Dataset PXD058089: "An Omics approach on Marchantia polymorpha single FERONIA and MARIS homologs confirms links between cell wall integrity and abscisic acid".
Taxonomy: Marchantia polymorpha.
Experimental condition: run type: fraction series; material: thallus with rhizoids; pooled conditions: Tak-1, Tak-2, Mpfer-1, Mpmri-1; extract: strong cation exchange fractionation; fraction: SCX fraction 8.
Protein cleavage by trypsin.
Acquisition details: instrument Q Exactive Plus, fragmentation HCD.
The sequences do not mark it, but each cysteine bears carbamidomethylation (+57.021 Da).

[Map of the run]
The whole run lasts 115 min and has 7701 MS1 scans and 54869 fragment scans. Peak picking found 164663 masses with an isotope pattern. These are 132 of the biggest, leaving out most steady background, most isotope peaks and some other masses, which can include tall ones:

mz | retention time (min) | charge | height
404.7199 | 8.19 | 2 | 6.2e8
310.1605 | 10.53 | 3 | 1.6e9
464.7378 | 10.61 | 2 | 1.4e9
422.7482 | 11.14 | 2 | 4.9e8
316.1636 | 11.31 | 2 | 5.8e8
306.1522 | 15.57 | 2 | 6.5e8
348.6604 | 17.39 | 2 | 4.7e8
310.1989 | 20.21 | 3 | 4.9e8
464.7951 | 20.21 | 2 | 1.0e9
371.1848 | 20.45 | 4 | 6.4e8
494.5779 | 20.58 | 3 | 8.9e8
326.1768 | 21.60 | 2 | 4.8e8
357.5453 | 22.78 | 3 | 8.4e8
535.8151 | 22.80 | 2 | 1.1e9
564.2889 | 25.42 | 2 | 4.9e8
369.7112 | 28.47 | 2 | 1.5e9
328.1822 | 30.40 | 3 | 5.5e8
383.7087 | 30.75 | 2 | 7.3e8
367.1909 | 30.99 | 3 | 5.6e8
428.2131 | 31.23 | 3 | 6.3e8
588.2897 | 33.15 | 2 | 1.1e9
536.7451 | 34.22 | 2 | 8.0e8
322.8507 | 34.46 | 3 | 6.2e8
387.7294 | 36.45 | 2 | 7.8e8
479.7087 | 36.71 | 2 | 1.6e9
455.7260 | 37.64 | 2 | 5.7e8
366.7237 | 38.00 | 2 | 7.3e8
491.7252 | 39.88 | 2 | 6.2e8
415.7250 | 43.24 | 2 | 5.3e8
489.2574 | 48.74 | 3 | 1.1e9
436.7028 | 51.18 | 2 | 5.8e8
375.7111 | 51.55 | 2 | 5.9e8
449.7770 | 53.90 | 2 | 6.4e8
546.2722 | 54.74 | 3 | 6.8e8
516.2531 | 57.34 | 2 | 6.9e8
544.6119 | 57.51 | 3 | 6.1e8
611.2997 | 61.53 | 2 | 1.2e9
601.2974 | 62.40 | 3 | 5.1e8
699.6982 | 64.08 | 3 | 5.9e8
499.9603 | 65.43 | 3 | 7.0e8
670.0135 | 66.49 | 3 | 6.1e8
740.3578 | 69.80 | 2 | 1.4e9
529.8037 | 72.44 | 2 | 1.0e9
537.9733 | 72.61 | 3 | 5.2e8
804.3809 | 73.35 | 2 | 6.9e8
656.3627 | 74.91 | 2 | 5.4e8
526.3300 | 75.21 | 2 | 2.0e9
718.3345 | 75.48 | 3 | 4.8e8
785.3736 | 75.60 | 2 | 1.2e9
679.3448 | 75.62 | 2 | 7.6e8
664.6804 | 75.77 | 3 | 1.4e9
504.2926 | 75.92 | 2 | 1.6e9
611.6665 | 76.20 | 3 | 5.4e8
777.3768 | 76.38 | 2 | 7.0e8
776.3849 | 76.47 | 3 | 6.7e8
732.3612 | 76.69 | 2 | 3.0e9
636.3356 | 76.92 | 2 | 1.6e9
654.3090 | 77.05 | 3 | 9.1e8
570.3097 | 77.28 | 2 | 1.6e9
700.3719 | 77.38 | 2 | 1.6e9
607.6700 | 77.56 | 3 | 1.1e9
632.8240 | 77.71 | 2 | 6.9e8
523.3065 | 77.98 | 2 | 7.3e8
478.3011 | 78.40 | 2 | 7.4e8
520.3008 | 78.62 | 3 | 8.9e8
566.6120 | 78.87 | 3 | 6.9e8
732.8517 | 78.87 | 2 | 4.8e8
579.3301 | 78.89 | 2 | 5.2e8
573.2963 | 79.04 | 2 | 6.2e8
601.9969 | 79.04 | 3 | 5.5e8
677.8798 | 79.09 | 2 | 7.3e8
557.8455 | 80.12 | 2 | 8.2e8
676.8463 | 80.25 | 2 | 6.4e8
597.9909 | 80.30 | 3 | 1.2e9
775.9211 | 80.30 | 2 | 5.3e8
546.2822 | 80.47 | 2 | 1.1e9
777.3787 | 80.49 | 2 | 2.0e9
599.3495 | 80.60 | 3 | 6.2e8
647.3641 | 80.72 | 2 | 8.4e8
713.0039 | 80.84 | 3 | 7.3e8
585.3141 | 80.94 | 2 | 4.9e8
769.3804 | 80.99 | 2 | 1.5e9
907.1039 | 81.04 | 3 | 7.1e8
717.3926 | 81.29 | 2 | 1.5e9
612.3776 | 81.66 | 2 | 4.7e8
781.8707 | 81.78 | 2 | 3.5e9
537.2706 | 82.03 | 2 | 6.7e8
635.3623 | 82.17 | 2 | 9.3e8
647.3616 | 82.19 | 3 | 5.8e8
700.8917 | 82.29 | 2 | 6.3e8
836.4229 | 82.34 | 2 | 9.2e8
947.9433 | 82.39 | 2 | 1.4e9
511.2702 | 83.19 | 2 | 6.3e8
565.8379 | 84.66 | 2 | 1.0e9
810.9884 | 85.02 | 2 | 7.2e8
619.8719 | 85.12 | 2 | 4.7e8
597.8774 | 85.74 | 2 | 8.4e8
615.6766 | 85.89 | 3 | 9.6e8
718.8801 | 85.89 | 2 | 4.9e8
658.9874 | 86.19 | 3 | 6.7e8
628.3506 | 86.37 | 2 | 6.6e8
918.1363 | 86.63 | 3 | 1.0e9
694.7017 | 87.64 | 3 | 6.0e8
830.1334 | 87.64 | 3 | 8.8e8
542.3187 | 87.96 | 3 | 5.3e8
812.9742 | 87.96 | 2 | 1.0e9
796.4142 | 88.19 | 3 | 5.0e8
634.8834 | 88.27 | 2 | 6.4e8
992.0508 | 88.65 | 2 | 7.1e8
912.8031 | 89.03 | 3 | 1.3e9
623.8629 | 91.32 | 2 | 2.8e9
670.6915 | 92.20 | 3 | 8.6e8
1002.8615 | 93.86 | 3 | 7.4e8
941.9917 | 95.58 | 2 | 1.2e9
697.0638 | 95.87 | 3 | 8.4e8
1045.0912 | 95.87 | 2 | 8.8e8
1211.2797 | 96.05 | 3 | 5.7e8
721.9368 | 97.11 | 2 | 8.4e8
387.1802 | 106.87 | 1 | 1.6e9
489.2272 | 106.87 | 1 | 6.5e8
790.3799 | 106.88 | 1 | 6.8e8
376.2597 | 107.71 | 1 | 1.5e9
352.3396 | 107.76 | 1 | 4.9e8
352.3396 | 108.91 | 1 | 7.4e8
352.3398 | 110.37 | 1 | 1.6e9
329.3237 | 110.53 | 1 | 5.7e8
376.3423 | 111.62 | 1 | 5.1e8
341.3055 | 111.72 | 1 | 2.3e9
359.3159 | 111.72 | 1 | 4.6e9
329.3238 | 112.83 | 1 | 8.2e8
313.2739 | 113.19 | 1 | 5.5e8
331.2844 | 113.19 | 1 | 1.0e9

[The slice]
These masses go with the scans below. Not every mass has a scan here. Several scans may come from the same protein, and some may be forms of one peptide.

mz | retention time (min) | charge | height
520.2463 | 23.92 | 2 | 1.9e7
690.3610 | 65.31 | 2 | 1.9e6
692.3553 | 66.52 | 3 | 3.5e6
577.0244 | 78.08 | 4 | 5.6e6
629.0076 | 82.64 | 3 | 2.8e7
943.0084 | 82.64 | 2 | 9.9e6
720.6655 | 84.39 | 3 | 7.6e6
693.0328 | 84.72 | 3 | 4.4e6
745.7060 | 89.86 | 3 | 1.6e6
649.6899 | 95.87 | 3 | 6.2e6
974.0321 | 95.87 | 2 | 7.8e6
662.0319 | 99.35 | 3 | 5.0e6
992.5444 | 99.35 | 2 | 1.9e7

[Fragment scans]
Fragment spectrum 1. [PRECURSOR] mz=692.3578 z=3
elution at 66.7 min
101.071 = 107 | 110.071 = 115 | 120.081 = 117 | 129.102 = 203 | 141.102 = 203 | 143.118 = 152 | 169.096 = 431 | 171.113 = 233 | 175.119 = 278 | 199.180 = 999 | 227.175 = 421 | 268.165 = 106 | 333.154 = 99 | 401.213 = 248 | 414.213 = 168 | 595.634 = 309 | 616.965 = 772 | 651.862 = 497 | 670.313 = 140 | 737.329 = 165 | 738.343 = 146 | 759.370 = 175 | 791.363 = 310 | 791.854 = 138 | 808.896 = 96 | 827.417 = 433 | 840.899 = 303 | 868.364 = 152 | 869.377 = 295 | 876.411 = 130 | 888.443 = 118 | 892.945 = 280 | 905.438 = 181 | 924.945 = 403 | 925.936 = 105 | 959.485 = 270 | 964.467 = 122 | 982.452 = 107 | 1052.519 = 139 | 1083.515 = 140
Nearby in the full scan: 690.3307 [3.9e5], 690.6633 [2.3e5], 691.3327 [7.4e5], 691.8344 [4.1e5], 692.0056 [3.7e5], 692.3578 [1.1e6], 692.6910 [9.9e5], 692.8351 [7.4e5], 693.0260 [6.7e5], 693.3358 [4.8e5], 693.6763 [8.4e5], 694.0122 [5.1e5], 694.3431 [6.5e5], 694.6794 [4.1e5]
Plausible peptides: {"IIPAVNQVEM(ox)HPGCLQPR": 0.90}
Protein: NADP-dependent oxidoreductase domain-containing protein (Mp_7g09850, A0AAF6BXX0)
Assigned peaks:
175.119 y1
827.417 y7
414.213 y7++
964.467 y8
670.313 y11++
791.363 y13++
840.899 y14++
876.411 y15++
924.945 y16++
616.965 y16+++
227.175 b2
759.370 y13-CH4SO++
808.896 y14-CH4SO++
892.945 y16-CH4SO++
199.180 a2
268.165 int. PAV
101.071 Imm-Q
110.071 Imm-H

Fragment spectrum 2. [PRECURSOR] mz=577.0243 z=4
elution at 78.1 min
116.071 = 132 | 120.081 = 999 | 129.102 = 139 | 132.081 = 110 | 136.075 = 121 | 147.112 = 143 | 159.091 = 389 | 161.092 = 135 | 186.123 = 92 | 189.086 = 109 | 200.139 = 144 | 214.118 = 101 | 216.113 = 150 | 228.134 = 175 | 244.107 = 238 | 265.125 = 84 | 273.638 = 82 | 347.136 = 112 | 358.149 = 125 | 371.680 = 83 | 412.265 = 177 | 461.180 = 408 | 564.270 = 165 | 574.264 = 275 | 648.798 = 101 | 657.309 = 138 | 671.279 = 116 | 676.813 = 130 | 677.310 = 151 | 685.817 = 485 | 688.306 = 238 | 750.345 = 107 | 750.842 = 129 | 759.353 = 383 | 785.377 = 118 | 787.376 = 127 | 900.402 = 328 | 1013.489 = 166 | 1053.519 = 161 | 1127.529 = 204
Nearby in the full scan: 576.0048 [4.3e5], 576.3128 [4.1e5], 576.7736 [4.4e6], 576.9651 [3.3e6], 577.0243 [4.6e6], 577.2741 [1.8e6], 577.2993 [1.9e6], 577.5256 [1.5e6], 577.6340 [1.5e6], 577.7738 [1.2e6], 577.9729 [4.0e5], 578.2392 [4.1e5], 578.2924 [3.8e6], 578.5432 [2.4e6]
Plausible peptides: {"M(ox)AQNLNVFGWNLDEEDHKK at M+1": 0.99}
Protein: NADP-dependent oxidoreductase domain-containing protein (Mp_7g09850, A0AAF6BXX0)
Assigned peaks:
147.112 y1
412.265 y3
785.377 y6
900.402 y7
1013.489 y8
1127.529 y9
564.270 y9++
657.309 y10++
685.817 y11++
759.353 y12++
347.136 b3
461.180 b4
574.264 b5
688.306 b6
787.376 b7
129.102 y1-H2O
648.798 y10-NH3++
676.813 y11-H2O++
677.310 y11-NH3++
750.345 y12-H2O++
750.842 y12-NH3++
671.279 b6-NH3
186.123 int. NV-CO
200.139 int. NL-CO
214.118 int. NV
216.113 int. GW-CO
228.134 int. NL
244.107 int. GW
358.149 int. GWN
120.081 Imm-F
159.091 Imm-W

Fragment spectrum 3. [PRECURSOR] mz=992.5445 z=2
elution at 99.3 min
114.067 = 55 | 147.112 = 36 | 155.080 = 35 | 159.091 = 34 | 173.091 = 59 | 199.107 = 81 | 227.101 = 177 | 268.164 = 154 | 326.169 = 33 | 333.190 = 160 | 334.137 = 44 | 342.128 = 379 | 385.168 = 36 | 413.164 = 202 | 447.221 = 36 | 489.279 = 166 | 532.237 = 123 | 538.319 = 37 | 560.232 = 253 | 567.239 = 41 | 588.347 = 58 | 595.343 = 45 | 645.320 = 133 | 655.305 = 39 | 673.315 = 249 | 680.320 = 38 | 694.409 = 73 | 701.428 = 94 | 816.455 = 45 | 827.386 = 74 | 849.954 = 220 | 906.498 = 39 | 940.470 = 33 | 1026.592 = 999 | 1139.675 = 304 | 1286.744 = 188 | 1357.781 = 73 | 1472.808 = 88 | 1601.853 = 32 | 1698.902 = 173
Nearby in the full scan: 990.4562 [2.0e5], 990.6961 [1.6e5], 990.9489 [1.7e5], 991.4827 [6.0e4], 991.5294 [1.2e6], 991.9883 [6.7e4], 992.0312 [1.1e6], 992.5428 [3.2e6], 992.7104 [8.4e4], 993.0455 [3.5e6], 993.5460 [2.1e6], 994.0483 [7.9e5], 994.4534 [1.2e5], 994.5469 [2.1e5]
Plausible peptides: {"ATIPEDAFLPLDLVGVWK": 0.99}
Protein: NADP-dependent oxidoreductase domain-containing protein (Mp_7g09850, A0AAF6BXX0)
Assigned peaks:
147.112 y1
333.190 y2
489.279 y4
588.347 y5
701.428 y6
816.455 y7
1026.592 y9
1139.675 y10
1286.744 y11
1357.781 y12
1472.808 y13
1601.853 y14
1698.902 y15
849.954 y15++
906.498 y16++
173.091 b2
155.080 b2-H2O
268.164 b3-H2O
680.320 b7-H2O
827.386 b8-H2O
940.470 b9-H2O
199.107 int. PE-CO
227.101 int. PE
326.169 int. PLD
334.137 int. DAF
342.128 int. PED
413.164 int. PEDA
447.221 int. DAFL
538.319 int. PLDLV
560.232 int. PEDAF
595.343 int. PLDLVG
673.315 int. PEDAFL
159.091 Imm-W

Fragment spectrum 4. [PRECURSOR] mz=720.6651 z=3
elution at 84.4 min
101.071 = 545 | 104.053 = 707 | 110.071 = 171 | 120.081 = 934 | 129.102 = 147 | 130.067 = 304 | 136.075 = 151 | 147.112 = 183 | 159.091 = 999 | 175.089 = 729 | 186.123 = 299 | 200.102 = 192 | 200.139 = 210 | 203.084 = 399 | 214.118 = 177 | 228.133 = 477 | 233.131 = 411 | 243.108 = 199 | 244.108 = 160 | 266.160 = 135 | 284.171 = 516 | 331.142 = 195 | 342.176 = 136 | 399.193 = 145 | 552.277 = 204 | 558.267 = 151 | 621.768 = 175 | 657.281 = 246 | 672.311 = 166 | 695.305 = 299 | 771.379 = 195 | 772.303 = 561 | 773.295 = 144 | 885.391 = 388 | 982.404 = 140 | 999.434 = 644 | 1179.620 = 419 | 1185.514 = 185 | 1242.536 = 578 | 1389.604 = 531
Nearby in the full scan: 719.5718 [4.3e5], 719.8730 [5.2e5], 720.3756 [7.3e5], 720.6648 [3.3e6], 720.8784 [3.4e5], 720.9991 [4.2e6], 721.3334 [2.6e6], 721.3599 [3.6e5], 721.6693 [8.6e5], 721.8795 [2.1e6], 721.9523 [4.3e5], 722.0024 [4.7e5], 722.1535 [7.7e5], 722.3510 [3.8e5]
Plausible peptides: {"MAQNLNVFGWNLDEEDHK": 0.99}
Protein: NADP-dependent oxidoreductase domain-containing protein (Mp_7g09850, A0AAF6BXX0)
Assigned peaks:
147.112 y1
284.171 y2
399.193 y3
200.102 y3++
657.281 y5
772.303 y6
885.391 y7
999.434 y8
1185.514 y9
1242.536 y10
621.768 y10++
1389.604 y11
695.305 y11++
203.084 b2
331.142 b3
558.267 b5
672.311 b6
771.379 b7
129.102 y1-H2O
266.160 y2-H2O
982.404 y8-NH3
175.089 a2
186.123 int. NV-CO
200.139 int. NL-CO
214.118 int. NV
228.133 int. NL
243.108 int. QN
244.108 int. GW
342.176 int. NLN
101.071 Imm-Q
104.053 Imm-M
110.071 Imm-H
120.081 Imm-F
159.091 Imm-W

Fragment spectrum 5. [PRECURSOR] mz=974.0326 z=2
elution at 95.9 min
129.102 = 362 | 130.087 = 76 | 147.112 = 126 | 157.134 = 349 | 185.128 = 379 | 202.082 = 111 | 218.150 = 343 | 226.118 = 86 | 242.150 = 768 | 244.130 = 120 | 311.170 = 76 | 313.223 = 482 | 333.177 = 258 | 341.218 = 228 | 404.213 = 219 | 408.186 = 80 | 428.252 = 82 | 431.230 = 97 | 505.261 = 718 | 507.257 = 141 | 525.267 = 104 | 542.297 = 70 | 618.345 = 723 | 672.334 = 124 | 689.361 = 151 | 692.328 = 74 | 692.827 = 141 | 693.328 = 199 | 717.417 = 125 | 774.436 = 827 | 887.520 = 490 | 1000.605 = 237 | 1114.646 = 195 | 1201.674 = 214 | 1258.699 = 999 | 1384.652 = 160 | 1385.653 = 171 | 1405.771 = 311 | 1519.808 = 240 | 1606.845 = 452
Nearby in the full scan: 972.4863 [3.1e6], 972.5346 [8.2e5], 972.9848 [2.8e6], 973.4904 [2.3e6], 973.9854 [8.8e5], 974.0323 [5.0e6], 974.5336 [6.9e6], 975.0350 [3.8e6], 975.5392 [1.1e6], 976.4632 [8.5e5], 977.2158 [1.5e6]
Plausible peptides: {"AIGVSNFGSNLLGVITADAK": 0.99}
Protein: NADP-dependent oxidoreductase domain-containing protein (Mp_7g09850, A0AAF6BXX0)
Assigned peaks:
147.112 y1
218.150 y2
333.177 y3
404.213 y4
505.261 y5
618.345 y6
717.417 y7
774.436 y8
887.520 y9
1000.605 y10
1114.646 y11
1201.674 y12
1258.699 y13
1405.771 y14
1519.808 y15
1606.845 y16
185.128 b2
242.150 b3
341.218 b4
428.252 b5
542.297 b6
689.361 b7
129.102 y1-H2O
130.087 y1-NH3
525.267 b6-NH3
672.334 b7-NH3
157.134 a2
313.223 a4
202.082 int. SN
226.118 int. GVS-H2O
244.130 int. GVS

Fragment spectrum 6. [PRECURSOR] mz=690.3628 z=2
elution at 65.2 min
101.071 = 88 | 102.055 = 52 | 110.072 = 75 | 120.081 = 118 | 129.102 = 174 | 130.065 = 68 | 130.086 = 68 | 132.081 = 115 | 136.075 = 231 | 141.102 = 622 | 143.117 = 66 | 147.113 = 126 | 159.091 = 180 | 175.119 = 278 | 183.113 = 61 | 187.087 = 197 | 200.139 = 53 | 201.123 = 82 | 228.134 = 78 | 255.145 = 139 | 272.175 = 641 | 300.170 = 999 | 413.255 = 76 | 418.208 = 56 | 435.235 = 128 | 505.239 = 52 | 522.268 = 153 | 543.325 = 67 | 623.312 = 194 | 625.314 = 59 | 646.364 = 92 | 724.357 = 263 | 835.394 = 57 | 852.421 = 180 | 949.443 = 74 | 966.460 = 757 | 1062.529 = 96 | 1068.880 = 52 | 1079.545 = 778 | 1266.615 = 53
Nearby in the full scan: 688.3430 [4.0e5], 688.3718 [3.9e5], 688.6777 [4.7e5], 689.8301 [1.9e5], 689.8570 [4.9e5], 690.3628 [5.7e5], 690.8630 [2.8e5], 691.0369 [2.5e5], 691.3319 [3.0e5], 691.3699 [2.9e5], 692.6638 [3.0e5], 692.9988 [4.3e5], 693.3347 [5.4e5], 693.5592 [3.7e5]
Plausible peptides: {"IWINQTTSPYR at M+1": 0.99}
Protein: NADP-dependent oxidoreductase domain-containing protein (Mp_7g09850, A0AAF6BXX0)
Assigned peaks:
175.119 y1
435.235 y3
522.268 y4
623.312 y5
724.357 y6
852.421 y7
966.460 y8
1079.545 y9
300.170 b2
413.255 b3
418.208 y3-NH3
505.239 y4-NH3
835.394 y7-NH3
949.443 y8-NH3
1062.529 y9-NH3
272.175 a2
200.139 int. IN-CO
228.134 int. IN
101.071 Imm-Q
136.075 Imm-Y
159.091 Imm-W

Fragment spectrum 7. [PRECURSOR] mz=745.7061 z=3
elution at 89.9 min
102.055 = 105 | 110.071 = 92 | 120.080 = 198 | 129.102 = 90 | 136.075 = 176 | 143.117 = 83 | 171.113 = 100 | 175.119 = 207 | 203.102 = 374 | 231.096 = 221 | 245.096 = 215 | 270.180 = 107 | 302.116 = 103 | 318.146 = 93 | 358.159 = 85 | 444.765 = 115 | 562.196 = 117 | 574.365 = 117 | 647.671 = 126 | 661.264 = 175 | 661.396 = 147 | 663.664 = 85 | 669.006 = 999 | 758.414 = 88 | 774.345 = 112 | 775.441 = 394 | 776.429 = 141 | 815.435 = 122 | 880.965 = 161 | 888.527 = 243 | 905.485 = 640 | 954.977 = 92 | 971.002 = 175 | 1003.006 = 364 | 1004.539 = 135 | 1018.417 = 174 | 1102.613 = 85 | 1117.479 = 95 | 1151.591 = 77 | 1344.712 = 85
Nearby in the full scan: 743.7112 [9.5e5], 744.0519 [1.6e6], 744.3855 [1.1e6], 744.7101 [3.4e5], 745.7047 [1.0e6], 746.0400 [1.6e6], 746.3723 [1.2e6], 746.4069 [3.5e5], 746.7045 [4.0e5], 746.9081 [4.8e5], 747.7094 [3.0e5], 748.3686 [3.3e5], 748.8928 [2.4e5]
Plausible peptides: {"TEPM(ox)MGEVLEDVLNSGTIKR": 0.85, "something else": 0.15}
Protein: NADP-dependent oxidoreductase domain-containing protein (Mp_7g09850, A0AAF6BXX0)
Assigned peaks:
175.119 y1
574.365 y5
661.396 y6
775.441 y7
888.527 y8
444.765 y8++
1102.613 y10
815.435 y15++
880.965 y16++
1003.006 y18++
669.006 y18+++
231.096 b2
758.414 y7-NH3
971.002 y18-CH4SO++
203.102 a2
358.159 int. LED
562.196 int. PM(ox)MGE
661.264 int. PM(ox)MGEV
102.055 Imm-E

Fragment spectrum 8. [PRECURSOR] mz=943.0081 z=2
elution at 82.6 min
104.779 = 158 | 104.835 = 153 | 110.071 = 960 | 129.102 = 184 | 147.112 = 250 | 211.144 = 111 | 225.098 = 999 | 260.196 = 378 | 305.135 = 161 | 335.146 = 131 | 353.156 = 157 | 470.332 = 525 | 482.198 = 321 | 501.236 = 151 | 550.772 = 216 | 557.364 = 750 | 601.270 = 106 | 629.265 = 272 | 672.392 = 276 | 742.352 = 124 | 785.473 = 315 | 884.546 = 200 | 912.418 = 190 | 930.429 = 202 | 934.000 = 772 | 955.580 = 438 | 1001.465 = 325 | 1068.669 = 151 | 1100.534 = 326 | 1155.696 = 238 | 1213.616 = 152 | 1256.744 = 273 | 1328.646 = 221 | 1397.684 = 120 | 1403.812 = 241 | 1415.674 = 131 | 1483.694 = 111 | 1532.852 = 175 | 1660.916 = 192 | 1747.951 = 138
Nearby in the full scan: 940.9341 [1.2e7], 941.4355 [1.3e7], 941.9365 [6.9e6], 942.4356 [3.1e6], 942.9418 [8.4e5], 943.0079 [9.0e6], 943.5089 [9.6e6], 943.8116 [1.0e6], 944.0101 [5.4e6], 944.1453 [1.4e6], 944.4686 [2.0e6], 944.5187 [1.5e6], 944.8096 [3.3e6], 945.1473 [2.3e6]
Plausible peptides: {"HSQEFTSIAVIDSPILK": 0.99}
Protein: NADP-dependent oxidoreductase domain-containing protein (Mp_7g09850, A0AAF6BXX0)
Assigned peaks:
147.112 y1
260.196 y2
470.332 y4
557.364 y5
672.392 y6
785.473 y7
884.546 y8
955.580 y9
1068.669 y10
1155.696 y11
1256.744 y12
1403.812 y13
1532.852 y14
1660.916 y15
1747.951 y16
225.098 b2
353.156 b3
482.198 b4
629.265 b5
930.429 b8
1001.465 b9
501.236 b9++
1100.534 b10
550.772 b10++
1213.616 b11
1328.646 b12
1415.674 b13
129.102 y1-H2O
335.146 b3-H2O
912.418 b8-H2O
601.270 a5
934.000 prec-H2O++
211.144 int. PI
110.071 Imm-H

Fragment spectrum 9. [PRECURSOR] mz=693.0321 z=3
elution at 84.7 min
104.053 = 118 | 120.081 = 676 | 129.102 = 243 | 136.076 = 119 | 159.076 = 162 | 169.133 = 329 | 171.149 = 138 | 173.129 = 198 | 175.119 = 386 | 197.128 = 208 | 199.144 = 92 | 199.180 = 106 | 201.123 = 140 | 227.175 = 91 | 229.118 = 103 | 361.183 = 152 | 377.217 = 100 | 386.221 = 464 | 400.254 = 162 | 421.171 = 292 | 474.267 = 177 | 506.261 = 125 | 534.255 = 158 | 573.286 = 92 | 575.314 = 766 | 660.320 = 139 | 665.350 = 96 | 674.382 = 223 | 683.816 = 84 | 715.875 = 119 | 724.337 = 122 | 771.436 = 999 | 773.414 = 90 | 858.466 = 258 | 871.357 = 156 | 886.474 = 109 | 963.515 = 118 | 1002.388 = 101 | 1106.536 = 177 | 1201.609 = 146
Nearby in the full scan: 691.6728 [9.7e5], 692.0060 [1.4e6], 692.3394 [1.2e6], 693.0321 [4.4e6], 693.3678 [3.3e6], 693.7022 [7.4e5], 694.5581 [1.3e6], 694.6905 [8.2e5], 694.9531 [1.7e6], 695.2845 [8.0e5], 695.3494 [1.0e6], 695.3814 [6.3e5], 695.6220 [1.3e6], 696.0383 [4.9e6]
Plausible peptides: {"TGFDIITKDDLSPVTIADR": 0.99}
Protein: histidinol-phosphatase (AXG93_59s1040, A0A176W2K3)
Assigned peaks:
175.119 y1
361.183 y3
474.267 y4
575.314 y5
674.382 y6
771.436 y7
386.221 y7++
858.466 y8
1201.609 y11
665.350 y12++
715.875 y13++
886.474 y16++
159.076 b2
421.171 b4
534.255 b5
1106.536 b10
377.217 y7-H2O++
506.261 a5
169.133 int. PV-CO
173.129 int. LS-CO
197.128 int. PV
199.180 int. II-CO
201.123 int. LS
227.175 int. II
229.118 int. DI
120.081 Imm-F

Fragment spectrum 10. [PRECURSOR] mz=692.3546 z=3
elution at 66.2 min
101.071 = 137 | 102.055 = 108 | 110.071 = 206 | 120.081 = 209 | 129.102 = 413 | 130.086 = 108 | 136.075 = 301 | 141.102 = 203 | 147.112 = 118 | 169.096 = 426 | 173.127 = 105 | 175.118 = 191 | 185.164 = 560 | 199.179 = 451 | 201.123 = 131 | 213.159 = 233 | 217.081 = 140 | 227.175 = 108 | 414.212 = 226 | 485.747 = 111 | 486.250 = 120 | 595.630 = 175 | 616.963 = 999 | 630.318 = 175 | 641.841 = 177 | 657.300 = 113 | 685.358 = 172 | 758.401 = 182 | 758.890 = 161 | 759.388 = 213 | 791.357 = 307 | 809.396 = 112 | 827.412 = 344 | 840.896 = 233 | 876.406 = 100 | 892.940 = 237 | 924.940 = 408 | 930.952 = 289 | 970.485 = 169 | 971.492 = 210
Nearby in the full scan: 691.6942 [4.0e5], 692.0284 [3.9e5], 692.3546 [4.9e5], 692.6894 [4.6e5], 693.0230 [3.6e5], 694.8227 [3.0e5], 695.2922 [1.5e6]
The same precursor as scan 1. The peaks in common include that scan's y1, y7, y7++, y13++, y14++, y15++, y16++ and y16+++.
Plausible peptides: {"IIPAVNQVEM(ox)HPGCLQPR": 0.90}
Protein: NADP-dependent oxidoreductase domain-containing protein (Mp_7g09850, A0AAF6BXX0)
Assigned peaks:
175.118 y1
827.412 y7
414.212 y7++
791.357 y13++
840.896 y14++
876.406 y15++
924.940 y16++
616.963 y16+++
227.175 b2
892.940 y16-CH4SO++
199.179 a2
101.071 Imm-Q
102.055 Imm-E
110.071 Imm-H

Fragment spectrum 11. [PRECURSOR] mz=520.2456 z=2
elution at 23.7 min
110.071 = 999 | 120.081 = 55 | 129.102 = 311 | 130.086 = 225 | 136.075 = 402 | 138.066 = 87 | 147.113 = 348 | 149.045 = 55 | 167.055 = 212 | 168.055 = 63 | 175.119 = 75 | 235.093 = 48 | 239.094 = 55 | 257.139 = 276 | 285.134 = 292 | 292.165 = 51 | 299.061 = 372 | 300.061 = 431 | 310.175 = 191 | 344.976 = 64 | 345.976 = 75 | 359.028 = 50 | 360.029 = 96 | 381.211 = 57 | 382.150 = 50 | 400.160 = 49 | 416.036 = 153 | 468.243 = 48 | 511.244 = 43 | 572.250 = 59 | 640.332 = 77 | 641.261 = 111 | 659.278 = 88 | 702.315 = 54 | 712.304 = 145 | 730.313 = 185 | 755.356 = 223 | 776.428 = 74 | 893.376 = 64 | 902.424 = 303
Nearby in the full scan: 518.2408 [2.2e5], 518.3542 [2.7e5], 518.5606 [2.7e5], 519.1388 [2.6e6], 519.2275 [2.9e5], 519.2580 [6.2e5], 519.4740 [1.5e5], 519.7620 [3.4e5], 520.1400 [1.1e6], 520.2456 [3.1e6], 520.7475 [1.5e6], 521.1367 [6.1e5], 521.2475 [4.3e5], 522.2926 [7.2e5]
Plausible peptides: {"HFDTASAYK": 0.99}
Protein: NADP-dependent oxidoreductase domain-containing protein (Mp_7g09850, A0AAF6BXX0)
Assigned peaks:
147.113 y1
310.175 y2
381.211 y3
468.243 y4
640.332 y6
755.356 y7
902.424 y8
285.134 b2
400.160 b3
572.250 b5
659.278 b6
730.313 b7
893.376 b8
129.102 y1-H2O
130.086 y1-NH3
292.165 y2-H2O
382.150 b3-H2O
641.261 b6-H2O
712.304 b7-H2O
257.139 a2
702.315 a7
511.244 prec-H2O++
110.071 Imm-H
120.081 Imm-F
136.075 Imm-Y

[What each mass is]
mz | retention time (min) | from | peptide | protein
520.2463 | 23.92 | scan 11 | HFDTASAYK | NADP-dependent oxidoreductase domain-containing protein (A0AAF6BXX0)
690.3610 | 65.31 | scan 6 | IWINQTTSPYR at M+1 | NADP-dependent oxidoreductase domain-containing protein (A0AAF6BXX0)
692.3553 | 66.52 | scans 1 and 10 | IIPAVNQVEM(ox)HPGCLQPR | NADP-dependent oxidoreductase domain-containing protein (A0AAF6BXX0)
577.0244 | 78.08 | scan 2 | M(ox)AQNLNVFGWNLDEEDHKK at M+1 | NADP-dependent oxidoreductase domain-containing protein (A0AAF6BXX0)
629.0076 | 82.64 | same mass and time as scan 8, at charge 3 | HSQEFTSIAVIDSPILK | NADP-dependent oxidoreductase domain-containing protein (A0AAF6BXX0)
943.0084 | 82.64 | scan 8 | HSQEFTSIAVIDSPILK | NADP-dependent oxidoreductase domain-containing protein (A0AAF6BXX0)
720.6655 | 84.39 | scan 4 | MAQNLNVFGWNLDEEDHK | NADP-dependent oxidoreductase domain-containing protein (A0AAF6BXX0)
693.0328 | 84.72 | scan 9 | TGFDIITKDDLSPVTIADR | histidinol-phosphatase (A0A176W2K3)
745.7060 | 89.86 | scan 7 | TEPM(ox)MGEVLEDVLNSGTIKR | NADP-dependent oxidoreductase domain-containing protein (A0AAF6BXX0)
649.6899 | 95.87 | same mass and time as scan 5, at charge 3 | AIGVSNFGSNLLGVITADAK | NADP-dependent oxidoreductase domain-containing protein (A0AAF6BXX0)
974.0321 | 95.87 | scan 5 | AIGVSNFGSNLLGVITADAK | NADP-dependent oxidoreductase domain-containing protein (A0AAF6BXX0)
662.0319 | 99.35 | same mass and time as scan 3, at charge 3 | ATIPEDAFLPLDLVGVWK | NADP-dependent oxidoreductase domain-containing protein (A0AAF6BXX0)
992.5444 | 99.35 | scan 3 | ATIPEDAFLPLDLVGVWK | NADP-dependent oxidoreductase domain-containing protein (A0AAF6BXX0)

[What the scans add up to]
- Scans 1, 2, 3, 4, 5, 6, 7, 8, 10 and 11: 9 peptides of NADP-dependent oxidoreductase domain-containing protein (Mp_7g09850, A0AAF6BXX0). These scans cover residues 49-77, 134-151, 164-201, 224-240, 275-293 and 307-317 of its 328 residues.